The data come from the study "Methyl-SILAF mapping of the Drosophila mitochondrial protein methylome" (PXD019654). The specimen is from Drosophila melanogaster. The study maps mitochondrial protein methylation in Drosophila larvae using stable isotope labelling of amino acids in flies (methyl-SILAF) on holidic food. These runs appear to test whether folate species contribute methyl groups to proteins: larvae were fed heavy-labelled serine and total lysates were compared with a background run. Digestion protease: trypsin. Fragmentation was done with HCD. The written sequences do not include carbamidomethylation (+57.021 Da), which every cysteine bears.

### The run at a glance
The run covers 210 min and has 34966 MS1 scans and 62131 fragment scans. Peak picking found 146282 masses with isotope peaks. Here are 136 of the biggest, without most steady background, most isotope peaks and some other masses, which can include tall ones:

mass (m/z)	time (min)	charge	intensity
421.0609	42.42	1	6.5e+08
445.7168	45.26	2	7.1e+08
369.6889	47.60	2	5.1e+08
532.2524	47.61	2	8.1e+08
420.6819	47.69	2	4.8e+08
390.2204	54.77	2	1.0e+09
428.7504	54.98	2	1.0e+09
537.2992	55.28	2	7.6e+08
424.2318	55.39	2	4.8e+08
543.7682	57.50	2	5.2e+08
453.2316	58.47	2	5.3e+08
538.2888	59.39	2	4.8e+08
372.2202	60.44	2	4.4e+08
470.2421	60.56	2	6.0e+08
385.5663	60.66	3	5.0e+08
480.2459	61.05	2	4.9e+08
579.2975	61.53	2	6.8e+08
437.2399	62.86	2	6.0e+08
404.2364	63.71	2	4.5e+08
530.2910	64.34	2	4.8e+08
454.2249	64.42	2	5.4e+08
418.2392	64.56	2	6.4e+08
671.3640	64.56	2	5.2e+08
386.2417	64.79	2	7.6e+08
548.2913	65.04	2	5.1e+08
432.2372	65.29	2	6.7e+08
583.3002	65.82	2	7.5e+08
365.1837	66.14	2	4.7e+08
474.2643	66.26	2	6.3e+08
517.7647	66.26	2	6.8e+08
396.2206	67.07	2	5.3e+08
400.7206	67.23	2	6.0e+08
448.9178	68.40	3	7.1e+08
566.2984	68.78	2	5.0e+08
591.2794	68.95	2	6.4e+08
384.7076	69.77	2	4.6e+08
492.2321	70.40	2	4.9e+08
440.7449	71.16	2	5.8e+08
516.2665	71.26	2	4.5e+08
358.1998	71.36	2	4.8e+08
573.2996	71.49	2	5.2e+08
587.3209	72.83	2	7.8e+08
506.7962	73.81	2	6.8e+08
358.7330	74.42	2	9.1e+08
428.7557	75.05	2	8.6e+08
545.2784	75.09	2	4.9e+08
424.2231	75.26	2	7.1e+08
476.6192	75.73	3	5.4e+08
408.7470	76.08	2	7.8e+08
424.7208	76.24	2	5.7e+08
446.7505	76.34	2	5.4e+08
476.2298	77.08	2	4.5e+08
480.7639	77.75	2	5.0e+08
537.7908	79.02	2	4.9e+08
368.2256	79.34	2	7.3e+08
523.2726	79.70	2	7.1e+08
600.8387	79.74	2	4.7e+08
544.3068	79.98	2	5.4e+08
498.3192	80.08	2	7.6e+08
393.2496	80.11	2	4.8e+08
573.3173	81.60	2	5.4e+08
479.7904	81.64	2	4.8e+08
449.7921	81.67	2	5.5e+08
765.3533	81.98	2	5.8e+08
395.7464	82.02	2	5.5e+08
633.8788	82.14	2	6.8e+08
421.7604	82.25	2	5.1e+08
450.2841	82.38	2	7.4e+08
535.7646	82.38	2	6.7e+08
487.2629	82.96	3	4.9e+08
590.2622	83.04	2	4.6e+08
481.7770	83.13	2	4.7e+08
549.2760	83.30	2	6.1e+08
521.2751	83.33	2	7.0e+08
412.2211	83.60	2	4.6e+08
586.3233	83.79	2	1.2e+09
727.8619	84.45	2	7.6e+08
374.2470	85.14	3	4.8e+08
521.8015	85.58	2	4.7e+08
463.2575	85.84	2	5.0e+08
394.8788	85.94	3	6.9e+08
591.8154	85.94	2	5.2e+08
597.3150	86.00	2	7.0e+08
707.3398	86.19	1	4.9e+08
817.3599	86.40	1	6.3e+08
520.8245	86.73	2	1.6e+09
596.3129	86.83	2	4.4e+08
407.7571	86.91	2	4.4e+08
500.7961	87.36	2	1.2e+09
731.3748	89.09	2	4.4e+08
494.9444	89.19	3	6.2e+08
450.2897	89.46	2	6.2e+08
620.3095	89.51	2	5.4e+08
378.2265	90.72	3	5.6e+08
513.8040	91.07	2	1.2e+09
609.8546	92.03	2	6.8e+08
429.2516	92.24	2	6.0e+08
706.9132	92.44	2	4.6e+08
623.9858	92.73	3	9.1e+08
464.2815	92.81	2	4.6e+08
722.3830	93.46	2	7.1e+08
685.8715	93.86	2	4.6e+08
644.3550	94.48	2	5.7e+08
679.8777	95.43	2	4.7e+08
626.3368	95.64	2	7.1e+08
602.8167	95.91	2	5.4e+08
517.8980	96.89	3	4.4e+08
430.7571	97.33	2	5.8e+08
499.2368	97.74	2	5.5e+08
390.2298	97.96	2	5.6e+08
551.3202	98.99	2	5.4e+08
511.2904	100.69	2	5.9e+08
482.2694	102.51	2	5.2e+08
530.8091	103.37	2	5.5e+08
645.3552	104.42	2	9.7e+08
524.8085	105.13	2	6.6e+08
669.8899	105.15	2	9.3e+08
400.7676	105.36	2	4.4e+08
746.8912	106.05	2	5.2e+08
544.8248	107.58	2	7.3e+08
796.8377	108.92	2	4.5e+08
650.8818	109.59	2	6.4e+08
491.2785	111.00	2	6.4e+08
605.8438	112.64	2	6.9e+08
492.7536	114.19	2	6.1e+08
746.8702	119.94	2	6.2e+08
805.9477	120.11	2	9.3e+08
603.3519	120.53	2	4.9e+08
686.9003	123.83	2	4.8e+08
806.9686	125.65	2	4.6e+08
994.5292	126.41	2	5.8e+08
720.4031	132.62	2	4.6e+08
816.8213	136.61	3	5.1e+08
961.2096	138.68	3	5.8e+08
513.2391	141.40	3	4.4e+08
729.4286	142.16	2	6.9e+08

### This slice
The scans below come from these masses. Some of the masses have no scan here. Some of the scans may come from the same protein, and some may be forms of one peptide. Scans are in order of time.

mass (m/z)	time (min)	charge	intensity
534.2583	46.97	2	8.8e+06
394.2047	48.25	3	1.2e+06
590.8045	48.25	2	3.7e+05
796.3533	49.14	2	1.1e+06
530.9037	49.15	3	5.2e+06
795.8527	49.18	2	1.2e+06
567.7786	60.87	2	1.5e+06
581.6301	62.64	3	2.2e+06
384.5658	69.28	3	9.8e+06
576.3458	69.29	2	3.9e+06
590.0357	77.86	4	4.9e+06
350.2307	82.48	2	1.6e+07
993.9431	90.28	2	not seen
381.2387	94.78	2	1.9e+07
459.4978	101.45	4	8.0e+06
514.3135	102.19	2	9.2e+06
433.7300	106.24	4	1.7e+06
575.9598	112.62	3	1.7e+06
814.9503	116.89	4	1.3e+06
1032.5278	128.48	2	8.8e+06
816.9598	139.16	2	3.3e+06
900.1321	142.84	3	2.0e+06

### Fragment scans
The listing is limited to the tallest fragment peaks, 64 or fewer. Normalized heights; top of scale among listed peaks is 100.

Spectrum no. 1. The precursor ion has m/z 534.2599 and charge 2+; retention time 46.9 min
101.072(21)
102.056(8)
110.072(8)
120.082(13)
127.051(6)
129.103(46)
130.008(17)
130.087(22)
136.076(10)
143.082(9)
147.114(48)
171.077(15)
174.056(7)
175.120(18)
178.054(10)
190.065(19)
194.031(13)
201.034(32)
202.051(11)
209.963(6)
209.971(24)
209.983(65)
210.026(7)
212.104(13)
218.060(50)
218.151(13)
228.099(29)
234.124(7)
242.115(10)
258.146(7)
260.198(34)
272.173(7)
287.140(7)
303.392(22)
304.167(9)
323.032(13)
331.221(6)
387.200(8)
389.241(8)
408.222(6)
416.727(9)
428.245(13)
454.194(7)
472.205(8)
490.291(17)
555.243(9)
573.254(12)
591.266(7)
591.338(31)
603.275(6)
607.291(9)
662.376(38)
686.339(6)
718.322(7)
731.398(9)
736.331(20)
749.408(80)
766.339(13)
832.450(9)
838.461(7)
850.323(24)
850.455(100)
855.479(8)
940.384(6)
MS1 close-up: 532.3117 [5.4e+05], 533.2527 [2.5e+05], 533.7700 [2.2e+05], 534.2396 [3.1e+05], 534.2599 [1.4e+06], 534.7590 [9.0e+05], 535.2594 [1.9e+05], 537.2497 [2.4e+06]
Fragment assignments:
* 147.11 = y1 +K
* 260.20 = y2 +I
* 389.24 = y3 +E
* 490.29 = y4 +T
* 591.34 = y5 +T
* 662.38 = y6 +A
* 749.41 = y7 +S
* 850.46 = y8 +T
* 218.06 = b2 +GC
* 129.10 = y1-H2O
* 130.09 = y1-NH3
* 731.40 = y7-H2O
* 832.45 = y8-H2O
* 416.73 = y8-H2O²⁺
* 190.07 = a2
* 102.06 = imm E
Sequence: GCTSATTEIK
Posterior probability: 0.99
Source protein: GH09876p (BEST:GH09876, Q9VJ22)

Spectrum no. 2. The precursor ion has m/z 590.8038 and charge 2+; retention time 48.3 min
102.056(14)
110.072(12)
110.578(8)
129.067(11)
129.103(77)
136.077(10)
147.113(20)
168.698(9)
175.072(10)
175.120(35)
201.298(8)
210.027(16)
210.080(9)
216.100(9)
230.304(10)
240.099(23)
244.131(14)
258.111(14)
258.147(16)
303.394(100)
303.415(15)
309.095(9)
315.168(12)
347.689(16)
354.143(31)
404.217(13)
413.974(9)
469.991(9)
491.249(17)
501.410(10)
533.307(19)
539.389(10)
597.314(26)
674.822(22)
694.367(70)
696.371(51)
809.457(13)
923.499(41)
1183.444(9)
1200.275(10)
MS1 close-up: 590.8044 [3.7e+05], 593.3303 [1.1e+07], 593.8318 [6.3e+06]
Fragment assignments:
* 175.12 = y1 +R
* 533.31 = y4 +ETK
* 696.37 = y5 +Y
* 809.46 = y6 +L
* 923.50 = y7 +N
* 258.11 = b2 +EQ
* 240.10 = b2-H2O
* 354.14 = b3-H2O
* 102.06 = a1
* 136.08 = imm Y
Sequence: EQNLYETKR
Posterior probability: 0.95
Source protein: GM02445p (Dmel\CG11679, Q9VXQ8)

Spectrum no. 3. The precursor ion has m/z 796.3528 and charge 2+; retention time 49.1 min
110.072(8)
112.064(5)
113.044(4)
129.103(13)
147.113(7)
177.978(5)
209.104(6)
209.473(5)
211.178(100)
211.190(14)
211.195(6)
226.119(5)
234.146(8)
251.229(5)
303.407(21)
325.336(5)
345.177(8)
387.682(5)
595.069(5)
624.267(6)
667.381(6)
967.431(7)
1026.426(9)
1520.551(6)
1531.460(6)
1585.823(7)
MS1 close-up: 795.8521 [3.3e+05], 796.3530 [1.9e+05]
Fragment assignments:
* 147.11 = y1 +K
* 234.15 = y2 +S
* 624.27 = y5 +CTE
* 1026.43 = y8 +CEL
* 967.43 = b8
* 129.10 = y1-H2O
* 345.18 = y3-H2O
* 110.07 = imm H
Sequence: VEAHQCELCTESK at M+1
Posterior probability: 0.90
Source protein: GH09876p (BEST:GH09876, Q9VJ22)

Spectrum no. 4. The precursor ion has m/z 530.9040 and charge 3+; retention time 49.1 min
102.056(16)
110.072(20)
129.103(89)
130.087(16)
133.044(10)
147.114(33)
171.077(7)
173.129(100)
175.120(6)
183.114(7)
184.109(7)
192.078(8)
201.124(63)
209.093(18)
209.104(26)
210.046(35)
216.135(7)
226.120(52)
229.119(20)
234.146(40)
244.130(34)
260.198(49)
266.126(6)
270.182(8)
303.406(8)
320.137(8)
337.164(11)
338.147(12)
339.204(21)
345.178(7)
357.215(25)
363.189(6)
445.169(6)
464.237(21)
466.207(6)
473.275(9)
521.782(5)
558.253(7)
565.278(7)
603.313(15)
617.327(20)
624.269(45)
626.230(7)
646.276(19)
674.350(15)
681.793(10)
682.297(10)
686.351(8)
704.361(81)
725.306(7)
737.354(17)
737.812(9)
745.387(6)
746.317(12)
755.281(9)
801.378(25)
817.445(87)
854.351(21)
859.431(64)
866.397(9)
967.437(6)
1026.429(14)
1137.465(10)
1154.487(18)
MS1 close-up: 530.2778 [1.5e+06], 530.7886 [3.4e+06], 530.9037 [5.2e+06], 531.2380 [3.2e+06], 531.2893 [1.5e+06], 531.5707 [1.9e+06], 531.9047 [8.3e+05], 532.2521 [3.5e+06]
Fragment assignments:
* 147.11 = y1 +K
* 234.15 = y2 +S
* 363.19 = y3 +E
* 464.24 = y4 +T
* 624.27 = y5 +C
* 737.35 = y6 +L
* 866.40 = y7 +E
* 1026.43 = y8 +C
* 1154.49 = y9 +Q
* 646.28 = y10²⁺ +H
* 681.79 = y11²⁺ +A
* 746.32 = y12²⁺ +E
* 229.12 = b2 +VE
* 565.28 = b5 +AHQ
* 725.31 = b6 +C
* 854.35 = b7 +E
* 967.44 = b8 +L
* 129.10 = y1-H2O
* 130.09 = y1-NH3
* 216.14 = y2-H2O
* 345.18 = y3-H2O
* 1137.47 = y9-NH3
* 201.12 = a2
* 320.14 = EAH-H2O internal
* 337.16 = AHQ internal
* 338.15 = EAH internal
* 466.21 = EAHQ internal
* 102.06 = imm E
* 110.07 = imm H
* 133.04 = imm C(cam)
* 682.30 = y11²⁺ 13C
Sequence: VEAHQCELCTESK
Posterior probability: 0.99
Source protein: GH09876p (BEST:GH09876, Q9VJ22)
Probably co-isolated: DKLSGNADLK, charge 2, m/z 530.79; its peaks: b2 244.13, y2 260.20, b3 357.22, y6 617.33, b7 686.35, y7 704.36, b8 801.38, y8 817.45

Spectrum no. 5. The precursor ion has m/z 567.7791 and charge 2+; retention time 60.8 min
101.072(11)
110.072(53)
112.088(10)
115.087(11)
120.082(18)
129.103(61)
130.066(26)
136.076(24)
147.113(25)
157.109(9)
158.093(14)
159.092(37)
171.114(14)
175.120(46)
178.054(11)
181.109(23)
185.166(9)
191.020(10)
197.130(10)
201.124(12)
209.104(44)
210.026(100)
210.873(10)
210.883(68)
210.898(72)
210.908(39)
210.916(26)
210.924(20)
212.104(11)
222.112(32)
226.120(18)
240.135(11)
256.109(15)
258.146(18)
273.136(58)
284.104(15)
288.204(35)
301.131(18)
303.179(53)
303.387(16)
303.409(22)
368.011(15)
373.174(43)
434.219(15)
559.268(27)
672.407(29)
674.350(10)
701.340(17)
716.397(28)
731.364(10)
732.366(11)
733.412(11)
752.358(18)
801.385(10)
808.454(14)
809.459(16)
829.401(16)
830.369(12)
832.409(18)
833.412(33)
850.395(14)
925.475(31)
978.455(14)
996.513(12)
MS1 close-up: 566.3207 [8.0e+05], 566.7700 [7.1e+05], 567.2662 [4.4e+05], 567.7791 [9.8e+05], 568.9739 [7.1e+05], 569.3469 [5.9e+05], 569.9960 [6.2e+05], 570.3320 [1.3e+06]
Fragment assignments:
* 175.12 = y1 +R
* 434.22 = y3 +QM
* 850.40 = y6 +TWE
* 978.46 = y7 +Q
* 701.34 = b5
* 829.40 = b6 +Q
* 157.11 = y1-H2O
* 158.09 = y1-NH3
* 559.27 = precursor-NH3²⁺
* 101.07 = imm Q
* 112.09 = imm R-NH3
* 159.09 = imm W
Sequence: RQTWEQMR
Posterior probability: 0.85
Alternative assignments: something unlisted 0.15
Source protein: Glycerate kinase (Glyctk, Q9VQC4)

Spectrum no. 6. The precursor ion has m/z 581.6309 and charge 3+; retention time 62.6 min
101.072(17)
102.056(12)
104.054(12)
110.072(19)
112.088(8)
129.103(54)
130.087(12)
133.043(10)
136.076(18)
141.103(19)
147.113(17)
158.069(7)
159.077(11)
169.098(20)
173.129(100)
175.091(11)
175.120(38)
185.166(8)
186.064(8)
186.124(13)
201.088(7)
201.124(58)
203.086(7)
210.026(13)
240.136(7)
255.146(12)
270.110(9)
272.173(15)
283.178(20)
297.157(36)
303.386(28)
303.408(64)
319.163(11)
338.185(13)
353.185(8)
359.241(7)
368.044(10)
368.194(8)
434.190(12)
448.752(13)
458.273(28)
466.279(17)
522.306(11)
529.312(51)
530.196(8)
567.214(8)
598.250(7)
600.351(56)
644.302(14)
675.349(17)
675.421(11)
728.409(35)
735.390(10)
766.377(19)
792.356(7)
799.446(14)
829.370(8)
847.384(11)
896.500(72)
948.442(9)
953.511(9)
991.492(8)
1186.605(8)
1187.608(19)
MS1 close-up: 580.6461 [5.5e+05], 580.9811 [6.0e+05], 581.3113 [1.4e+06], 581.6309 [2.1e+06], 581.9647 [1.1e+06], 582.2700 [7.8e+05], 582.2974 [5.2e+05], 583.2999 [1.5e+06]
Fragment assignments:
* 175.12 = y1 +R
* 272.17 = y2 +P
* 186.12 = y3²⁺ +V
* 458.27 = y4 +S
* 529.31 = y5 +A
* 600.35 = y6 +A
* 728.41 = y7 +Q
* 799.45 = y8 +A
* 896.50 = y9 +P
* 448.75 = y9²⁺
* 159.08 = b2 +AS
* 847.38 = b10
* 255.15 = y2-NH3
* 270.11 = b3-H2O
* 829.37 = b10-H2O
* 240.14 = AAP internal
* 297.16 = PAQ internal
* 368.19 = APAQ internal
* 101.07 = imm Q
* 102.06 = imm E
* 112.09 = imm R-NH3
Sequence: ASEATSSAAAPAQAASVPR
Posterior probability: 0.99
Source protein: GM02445p (Dmel\CG11679, Q9VXQ8)

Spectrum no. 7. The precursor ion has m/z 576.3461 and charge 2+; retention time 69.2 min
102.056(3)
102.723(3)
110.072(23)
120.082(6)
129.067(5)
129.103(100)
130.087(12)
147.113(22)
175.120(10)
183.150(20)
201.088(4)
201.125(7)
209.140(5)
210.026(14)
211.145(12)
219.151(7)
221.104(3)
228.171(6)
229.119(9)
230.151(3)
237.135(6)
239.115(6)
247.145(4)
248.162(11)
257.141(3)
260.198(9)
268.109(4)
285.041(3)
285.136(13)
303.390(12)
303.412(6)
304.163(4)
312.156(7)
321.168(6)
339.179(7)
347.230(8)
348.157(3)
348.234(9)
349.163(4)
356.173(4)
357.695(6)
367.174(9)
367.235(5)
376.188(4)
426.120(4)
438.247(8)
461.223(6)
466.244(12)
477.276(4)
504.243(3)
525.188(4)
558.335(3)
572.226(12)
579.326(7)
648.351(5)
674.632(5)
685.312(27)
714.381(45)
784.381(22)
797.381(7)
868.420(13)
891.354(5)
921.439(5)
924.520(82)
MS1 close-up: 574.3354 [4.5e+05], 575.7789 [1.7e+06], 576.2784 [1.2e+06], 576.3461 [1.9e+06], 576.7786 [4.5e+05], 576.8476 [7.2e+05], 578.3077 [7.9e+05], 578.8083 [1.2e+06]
Fragment assignments:
* 175.12 = y1 +R
* 304.16 = y2 +E
* 504.24 = y4 +AE
* 714.38 = y6 +PL
* 357.70 = y6²⁺
* 924.52 = y8 +PL
* 228.17 = b2 +VK
* 211.15 = b2-NH3
* 102.06 = imm E
Sequence: VKPLPLAEER
Posterior probability: 0.95
Source protein: GM02445p (Dmel\CG11679, Q9VXQ8)

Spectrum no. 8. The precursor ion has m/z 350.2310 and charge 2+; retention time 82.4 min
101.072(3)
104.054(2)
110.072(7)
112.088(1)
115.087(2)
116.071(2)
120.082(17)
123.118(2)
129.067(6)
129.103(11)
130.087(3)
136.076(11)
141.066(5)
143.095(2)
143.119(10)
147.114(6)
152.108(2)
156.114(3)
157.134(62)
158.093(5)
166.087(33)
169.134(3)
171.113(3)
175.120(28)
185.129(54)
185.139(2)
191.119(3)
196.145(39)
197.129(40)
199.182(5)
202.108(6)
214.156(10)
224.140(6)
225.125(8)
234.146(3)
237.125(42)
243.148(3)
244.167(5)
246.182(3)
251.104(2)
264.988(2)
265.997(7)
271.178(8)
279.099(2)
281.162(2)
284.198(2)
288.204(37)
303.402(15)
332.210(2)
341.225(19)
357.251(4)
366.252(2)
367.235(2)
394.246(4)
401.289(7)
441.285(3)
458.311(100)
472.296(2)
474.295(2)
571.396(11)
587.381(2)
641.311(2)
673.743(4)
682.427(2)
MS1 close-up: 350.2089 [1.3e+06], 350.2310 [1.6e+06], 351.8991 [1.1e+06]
Fragment assignments:
* 175.12 = y1 +R
* 288.20 = y2 +I
* 458.31 = y4 +IG
* 171.11 = b2 +GI
* 158.09 = y1-NH3
* 271.18 = y2-NH3
* 441.29 = y4-NH3
* 224.14 = b3-H2O
* 394.25 = b5-H2O
* 143.12 = a2
* 214.16 = a3
* 341.23 = precursor-H2O²⁺
* 284.20 = IGI internal
* 112.09 = imm R-NH3
Sequence: GIAIGIR
Posterior probability: 0.65
Alternative assignments: GIAGIIR 0.10; something unlisted 0.25
The order of two neighbouring residues is in doubt.
Source protein: Pre-mRNA-splicing factor 38 (CG1622, Q8MR43), if the peptide is right

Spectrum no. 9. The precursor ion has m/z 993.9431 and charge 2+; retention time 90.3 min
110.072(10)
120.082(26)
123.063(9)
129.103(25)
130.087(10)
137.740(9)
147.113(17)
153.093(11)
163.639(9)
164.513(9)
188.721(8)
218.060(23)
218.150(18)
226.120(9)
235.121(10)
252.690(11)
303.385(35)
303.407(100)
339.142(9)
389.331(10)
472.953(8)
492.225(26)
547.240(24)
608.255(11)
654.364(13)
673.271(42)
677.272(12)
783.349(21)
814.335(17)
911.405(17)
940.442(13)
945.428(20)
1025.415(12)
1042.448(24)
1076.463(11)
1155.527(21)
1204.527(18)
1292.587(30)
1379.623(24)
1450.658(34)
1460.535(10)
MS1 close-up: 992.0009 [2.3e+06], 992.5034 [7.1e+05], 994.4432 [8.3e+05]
Fragment assignments:
* 147.11 = y1 +K
* 218.15 = y2 +A
* 492.23 = y4 +CN
* 783.35 = y6 +YQ
* 911.41 = y7 +Q
* 1042.45 = y8 +M
* 1155.53 = y9 +L
* 1292.59 = y10 +H
* 1379.62 = y11 +S
* 1450.66 = y12 +A
* 218.06 = b2 +GC
* 608.26 = b6
* 945.43 = b9 +SHL
* 1076.46 = b10 +M
* 1204.53 = b11 +Q
* 129.10 = y1-H2O
* 130.09 = y1-NH3
* 1025.42 = y8-NH3
* 677.27 = b7-H2O
* 814.34 = b8-H2O
* 110.07 = imm H
* 120.08 = imm F
Sequence: GCFTAASHLMQYQCNAK
Posterior probability: 0.99
Source protein: GH09876p (BEST:GH09876, Q9VJ22)

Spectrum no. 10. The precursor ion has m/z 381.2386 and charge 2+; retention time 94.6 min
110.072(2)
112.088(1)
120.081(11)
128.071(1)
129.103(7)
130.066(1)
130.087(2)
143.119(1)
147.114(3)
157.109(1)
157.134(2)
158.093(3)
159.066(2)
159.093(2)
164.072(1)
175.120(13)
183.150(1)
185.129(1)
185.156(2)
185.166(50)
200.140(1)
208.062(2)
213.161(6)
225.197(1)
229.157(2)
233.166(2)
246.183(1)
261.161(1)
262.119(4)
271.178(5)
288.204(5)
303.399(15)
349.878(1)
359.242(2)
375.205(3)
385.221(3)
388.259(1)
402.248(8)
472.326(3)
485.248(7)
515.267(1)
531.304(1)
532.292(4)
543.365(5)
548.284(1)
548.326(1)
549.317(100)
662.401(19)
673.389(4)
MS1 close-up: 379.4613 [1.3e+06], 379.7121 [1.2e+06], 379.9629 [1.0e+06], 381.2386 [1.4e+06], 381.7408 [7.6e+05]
Fragment assignments:
* 175.12 = y1 +R
* 288.20 = y2 +I
* 402.25 = y4 +GG
* 549.32 = y5 +F
* 213.16 = b2 +LV
* 157.11 = y1-H2O
* 158.09 = y1-NH3
* 271.18 = y2-NH3
* 385.22 = y4-NH3
* 532.29 = y5-NH3
* 185.17 = a2
* 262.12 = FGG internal
* 375.21 = FGGI internal
* 112.09 = imm R-NH3
* 120.08 = imm F
Sequence: LVFGGIR
Posterior probability: 0.65
Alternative assignments: something unlisted 0.35
Source protein: HDC07362 (HDC07362, Q6IG38), if the peptide is right

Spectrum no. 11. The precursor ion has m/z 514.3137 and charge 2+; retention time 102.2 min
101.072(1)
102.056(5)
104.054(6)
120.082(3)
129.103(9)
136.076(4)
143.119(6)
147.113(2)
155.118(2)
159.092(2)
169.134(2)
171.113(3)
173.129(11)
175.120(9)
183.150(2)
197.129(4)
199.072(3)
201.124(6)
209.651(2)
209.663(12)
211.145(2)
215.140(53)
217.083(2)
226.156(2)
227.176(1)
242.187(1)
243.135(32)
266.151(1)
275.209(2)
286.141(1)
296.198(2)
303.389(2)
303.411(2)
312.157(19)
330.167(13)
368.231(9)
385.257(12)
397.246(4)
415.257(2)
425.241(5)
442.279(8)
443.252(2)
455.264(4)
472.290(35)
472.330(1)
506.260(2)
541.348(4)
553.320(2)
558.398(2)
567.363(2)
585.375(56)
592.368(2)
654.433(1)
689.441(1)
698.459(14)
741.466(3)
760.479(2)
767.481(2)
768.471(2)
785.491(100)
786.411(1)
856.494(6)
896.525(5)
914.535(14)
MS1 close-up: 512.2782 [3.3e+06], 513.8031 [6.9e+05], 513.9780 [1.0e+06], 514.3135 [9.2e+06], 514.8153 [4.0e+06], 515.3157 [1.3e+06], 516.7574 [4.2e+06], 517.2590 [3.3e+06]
Fragment assignments:
* 175.12 = y1 +R
* 385.26 = y3 +PI
* 472.29 = y4 +S
* 585.38 = y5 +L
* 698.46 = y6 +I
* 785.49 = y7 +S
* 914.54 = y8 +E
* 243.14 = b2 +LE
* 330.17 = b3 +S
* 443.25 = b4 +I
* 368.23 = y3-NH3
* 455.26 = y4-NH3
* 567.36 = y5-H2O
* 767.48 = y7-H2O
* 768.47 = y7-NH3
* 896.53 = y8-H2O
* 312.16 = b3-H2O
* 425.24 = b4-H2O
* 215.14 = a2
* 415.26 = a4
* 173.13 = SI-CO internal
* 183.15 = PI-CO internal
* 199.07 = ES-H2O internal
* 201.12 = SI internal
* 211.15 = PI internal
* 217.08 = ES internal
* 227.18 = IL internal
* 102.06 = imm E
Sequence: LESILSPIR
Posterior probability: 0.99
Source protein: GM02445p (Dmel\CG11679, Q9VXQ8)
Probably co-isolated: MPKPVVQAMGILKK, charge 3, m/z 513.98; its peaks: y1 147.11, y2 275.21, b5 553.32, y5 558.40, y6 689.44, y7 760.48

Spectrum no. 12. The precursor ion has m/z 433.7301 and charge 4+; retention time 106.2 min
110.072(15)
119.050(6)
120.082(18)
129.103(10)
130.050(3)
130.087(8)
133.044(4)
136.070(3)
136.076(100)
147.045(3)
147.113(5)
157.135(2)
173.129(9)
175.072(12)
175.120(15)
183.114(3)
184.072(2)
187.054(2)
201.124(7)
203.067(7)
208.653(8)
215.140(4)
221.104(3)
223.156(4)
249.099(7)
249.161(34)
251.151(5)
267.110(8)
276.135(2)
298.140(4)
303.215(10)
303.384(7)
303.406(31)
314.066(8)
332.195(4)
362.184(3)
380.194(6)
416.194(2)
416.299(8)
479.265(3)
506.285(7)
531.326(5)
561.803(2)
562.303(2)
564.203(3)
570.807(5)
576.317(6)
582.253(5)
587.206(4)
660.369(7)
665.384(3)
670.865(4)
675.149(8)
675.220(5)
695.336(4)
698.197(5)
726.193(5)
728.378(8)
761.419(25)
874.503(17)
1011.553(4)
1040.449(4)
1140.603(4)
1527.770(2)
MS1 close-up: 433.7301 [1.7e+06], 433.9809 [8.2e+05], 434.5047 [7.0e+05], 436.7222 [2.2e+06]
Fragment assignments:
* 175.12 = y1 +R
* 303.22 = y2 +K
* 416.30 = y3 +L
* 208.65 = y3²⁺
* 531.33 = y4 +D
* 660.37 = y5 +E
* 761.42 = y6 +T
* 874.50 = y7 +L
* 1011.55 = y8 +H
* 506.29 = y8²⁺
* 1140.60 = y9 +E
* 570.81 = y9²⁺
* 670.87 = y11²⁺ +SI
* 728.38 = y12²⁺ +D
* 561.80 = y9-H2O²⁺
* 249.16 = a2
* 173.13 = SI-CO internal
* 175.07 = DS-CO internal
* 183.11 = SI-H2O internal
* 201.12 = SI internal
* 203.07 = DS internal
* 215.14 = LT internal
* 223.16 = HL-CO internal
* 249.10 = EH-H2O internal
* 251.15 = HL internal
* 267.11 = EH internal
* 362.18 = IEH-H2O internal
* 380.19 = IEH internal
* 110.07 = imm H
* 136.08 = imm Y
* 562.30 = y9-H2O²⁺ 13C
Sequence: YIDSIEHLTEDLKR
Posterior probability: 0.99
Source protein: GM02445p (Dmel\CG11679, Q9VXQ8)

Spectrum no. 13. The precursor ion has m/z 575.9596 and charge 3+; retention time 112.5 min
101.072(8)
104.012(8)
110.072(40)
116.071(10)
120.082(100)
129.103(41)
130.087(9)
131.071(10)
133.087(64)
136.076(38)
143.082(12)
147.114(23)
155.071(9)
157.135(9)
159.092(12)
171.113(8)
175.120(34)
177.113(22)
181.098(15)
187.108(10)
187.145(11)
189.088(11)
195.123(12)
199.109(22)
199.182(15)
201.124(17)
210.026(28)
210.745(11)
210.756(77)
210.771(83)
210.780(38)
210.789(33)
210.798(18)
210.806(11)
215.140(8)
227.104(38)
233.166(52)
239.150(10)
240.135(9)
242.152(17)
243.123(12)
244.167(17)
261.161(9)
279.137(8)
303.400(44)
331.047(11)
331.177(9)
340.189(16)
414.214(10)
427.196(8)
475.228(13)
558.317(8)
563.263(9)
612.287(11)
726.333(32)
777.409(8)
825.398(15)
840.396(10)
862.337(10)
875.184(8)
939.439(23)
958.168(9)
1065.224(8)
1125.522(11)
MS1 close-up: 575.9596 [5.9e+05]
Fragment assignments:
* 175.12 = y1 +R
* 181.10 = y3²⁺ +AD
* 475.23 = y4 +N
* 612.29 = y5 +H
* 726.33 = y6 +N
* 825.40 = y7 +V
* 939.44 = y8 +N
* 1125.52 = y9 +W
* 563.26 = y9²⁺
* 261.16 = b2 +FL
* 233.17 = a2
* 340.19 = LPE internal
* 414.21 = LWN internal
* 110.07 = imm H
* 120.08 = imm F
* 159.09 = imm W
Sequence: FLPELWNVNHNADR at M+1
Posterior probability: 0.99
Source protein: Exonuclease 3'-5' domain-containing protein 2 (Exd2, Q9VGN7)

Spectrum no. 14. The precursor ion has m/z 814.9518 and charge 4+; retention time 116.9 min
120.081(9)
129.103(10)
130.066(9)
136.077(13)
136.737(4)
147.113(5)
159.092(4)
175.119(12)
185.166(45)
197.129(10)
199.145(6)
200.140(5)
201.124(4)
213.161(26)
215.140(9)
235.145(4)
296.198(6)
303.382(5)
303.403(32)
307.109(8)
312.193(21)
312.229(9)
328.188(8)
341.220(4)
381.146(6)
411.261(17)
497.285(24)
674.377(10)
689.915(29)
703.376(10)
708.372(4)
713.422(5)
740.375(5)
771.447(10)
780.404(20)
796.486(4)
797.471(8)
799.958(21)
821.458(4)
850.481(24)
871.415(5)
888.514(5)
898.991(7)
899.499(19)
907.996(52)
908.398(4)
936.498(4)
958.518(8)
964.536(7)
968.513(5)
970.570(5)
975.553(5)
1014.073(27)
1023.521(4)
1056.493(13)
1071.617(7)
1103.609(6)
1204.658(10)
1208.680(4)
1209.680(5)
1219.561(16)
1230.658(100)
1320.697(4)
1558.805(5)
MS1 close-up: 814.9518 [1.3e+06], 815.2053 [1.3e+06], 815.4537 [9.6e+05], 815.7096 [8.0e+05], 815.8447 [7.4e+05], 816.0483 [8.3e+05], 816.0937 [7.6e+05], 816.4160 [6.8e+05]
Fragment assignments: nothing assigned
Sequence: not identified

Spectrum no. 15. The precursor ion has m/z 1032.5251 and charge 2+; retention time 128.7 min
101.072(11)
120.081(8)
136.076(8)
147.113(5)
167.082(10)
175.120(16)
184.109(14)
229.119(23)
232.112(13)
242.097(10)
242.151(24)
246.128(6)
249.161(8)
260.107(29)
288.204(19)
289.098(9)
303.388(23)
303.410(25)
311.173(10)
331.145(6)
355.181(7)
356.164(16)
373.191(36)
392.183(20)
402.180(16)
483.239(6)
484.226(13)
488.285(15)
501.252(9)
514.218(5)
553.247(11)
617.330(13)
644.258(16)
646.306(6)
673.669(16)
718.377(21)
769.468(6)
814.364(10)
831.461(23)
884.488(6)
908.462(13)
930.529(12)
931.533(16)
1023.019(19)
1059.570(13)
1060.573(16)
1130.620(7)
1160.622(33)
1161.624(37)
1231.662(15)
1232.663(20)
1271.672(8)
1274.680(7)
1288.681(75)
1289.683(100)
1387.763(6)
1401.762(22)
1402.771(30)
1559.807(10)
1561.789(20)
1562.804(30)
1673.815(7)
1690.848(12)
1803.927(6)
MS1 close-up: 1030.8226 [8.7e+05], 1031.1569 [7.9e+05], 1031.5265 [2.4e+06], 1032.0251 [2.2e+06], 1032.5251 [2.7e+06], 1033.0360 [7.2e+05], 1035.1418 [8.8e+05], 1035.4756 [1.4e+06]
Fragment assignments: nothing assigned
Sequence: no reliable match
Some peaks fit a peptide that may have been co-isolated: QMLQCLGATEVLTEAEIR, charge 2, m/z 1031.53; its peaks: y1 175.12, b2 260.11, y2 288.20, b3 373.19, y4 488.29, b4 501.25, y5 617.33, y6 718.38, y7 831.46, y8 930.53, y9 1059.57, y10 1160.62, y12 1288.68, y13 1401.76, y14 1561.79

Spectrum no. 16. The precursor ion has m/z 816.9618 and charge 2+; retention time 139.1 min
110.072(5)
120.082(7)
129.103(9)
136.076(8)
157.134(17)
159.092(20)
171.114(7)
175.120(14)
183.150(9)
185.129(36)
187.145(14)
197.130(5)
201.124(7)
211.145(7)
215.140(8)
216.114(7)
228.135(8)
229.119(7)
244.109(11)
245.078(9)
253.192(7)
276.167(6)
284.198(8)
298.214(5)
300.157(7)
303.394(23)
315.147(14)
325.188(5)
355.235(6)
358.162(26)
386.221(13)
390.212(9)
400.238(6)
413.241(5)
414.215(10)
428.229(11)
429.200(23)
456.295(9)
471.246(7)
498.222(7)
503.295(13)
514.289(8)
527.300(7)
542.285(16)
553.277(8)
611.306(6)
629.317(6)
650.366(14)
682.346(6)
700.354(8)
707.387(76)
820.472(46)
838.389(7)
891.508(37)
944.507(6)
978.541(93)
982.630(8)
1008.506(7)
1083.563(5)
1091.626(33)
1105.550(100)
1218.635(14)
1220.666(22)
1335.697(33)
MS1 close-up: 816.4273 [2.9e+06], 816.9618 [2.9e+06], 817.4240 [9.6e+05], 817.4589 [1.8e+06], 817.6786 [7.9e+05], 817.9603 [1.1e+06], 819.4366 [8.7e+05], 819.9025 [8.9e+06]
Fragment assignments:
* 175.12 = y1 +R
* 276.17 = y2 +T
* 390.21 = y3 +N
* 503.30 = y4 +L
* 650.37 = y5 +F
* 707.39 = y6 +G
* 820.47 = y7 +L
* 891.51 = y8 +A
* 978.54 = y9 +S
* 1091.63 = y10 +L
* 1220.67 = y11 +E
* 1335.70 = y12 +D
* 185.13 = b2 +LA
* 298.21 = b3 +I
* 413.24 = b4 +D
* 542.29 = b5 +E
* 157.13 = a2
* 514.29 = a5
* 171.11 = LG internal
* 201.12 = LS internal
* 228.14 = LN internal
* 229.12 = ID internal
* 245.08 = DE internal
* 300.16 = AID internal
* 358.16 = IDE internal
* 429.20 = AIDE internal
* 471.25 = IDEL internal
* 120.08 = imm F
Sequence: LAIDELSALGFLNTR
Posterior probability: 0.90
Source protein: GM02445p (Dmel\CG11679, Q9VXQ8)

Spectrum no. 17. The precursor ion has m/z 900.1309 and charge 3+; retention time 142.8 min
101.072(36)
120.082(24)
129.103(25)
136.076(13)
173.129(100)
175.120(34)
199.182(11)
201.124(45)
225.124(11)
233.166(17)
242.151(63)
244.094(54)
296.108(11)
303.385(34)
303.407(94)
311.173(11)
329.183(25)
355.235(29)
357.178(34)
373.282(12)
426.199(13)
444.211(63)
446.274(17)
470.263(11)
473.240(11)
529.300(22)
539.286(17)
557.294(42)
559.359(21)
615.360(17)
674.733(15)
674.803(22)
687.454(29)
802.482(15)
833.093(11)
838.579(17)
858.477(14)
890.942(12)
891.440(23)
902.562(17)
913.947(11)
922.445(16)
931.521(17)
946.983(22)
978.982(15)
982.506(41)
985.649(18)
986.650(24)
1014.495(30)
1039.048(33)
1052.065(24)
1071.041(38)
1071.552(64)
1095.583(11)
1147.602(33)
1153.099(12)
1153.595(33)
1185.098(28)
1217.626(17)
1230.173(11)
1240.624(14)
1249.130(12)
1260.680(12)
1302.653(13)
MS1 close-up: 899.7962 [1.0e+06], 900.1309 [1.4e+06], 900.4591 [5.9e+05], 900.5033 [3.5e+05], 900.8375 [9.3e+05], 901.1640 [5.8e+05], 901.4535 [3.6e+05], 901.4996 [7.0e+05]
Fragment assignments: nothing assigned
Sequence: unassigned

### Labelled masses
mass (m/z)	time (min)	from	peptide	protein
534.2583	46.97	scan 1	GCTSATTEIK	GH09876p (Q9VJ22)
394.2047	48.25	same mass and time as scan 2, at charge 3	EQNLYETKR	GM02445p (Q9VXQ8)
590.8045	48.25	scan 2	EQNLYETKR	GM02445p (Q9VXQ8)
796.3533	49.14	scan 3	VEAHQCELCTESK at M+1	GH09876p (Q9VJ22)
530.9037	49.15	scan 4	VEAHQCELCTESK	GH09876p (Q9VJ22)
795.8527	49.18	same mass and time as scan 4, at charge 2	VEAHQCELCTESK	GH09876p (Q9VJ22)
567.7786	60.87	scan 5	RQTWEQMR	Glyctk
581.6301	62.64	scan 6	ASEATSSAAAPAQAASVPR	GM02445p (Q9VXQ8)
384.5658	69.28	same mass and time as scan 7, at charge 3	VKPLPLAEER	GM02445p (Q9VXQ8)
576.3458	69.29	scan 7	VKPLPLAEER	GM02445p (Q9VXQ8)
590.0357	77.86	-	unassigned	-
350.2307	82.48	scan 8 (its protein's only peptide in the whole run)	GIAIGIR (uncertain)	Pre-mRNA-splicing factor 38 (Q8MR43), if the peptide is right (rests on one peptide)
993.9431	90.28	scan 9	GCFTAASHLMQYQCNAK	GH09876p (Q9VJ22)
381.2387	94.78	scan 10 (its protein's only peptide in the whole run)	LVFGGIR (uncertain)	HDC07362 (Q6IG38), if the peptide is right (rests on one peptide)
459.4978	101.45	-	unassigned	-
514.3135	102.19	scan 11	LESILSPIR	GM02445p (Q9VXQ8)
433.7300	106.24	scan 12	YIDSIEHLTEDLKR	GM02445p (Q9VXQ8)
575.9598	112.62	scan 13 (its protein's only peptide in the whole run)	FLPELWNVNHNADR at M+1	Exd2 (rests on one peptide)
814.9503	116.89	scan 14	unassigned	-
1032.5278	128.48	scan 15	unassigned	-
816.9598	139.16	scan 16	LAIDELSALGFLNTR	GM02445p (Q9VXQ8)
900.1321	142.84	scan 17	unassigned	-

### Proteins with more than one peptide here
- Scans 1, 3, 4 and 9: 3 peptides of GH09876p (BEST:GH09876, Q9VJ22). These scans cover residues 210-219 and 364-393 of its 425 residues.
- Scans 2, 6, 7, 11, 12 and 16: 6 peptides of GM02445p (Dmel\CG11679, Q9VXQ8). These scans cover residues 36-54, 61-79, 88-102, 121-129 and 274-287 of its 420 residues.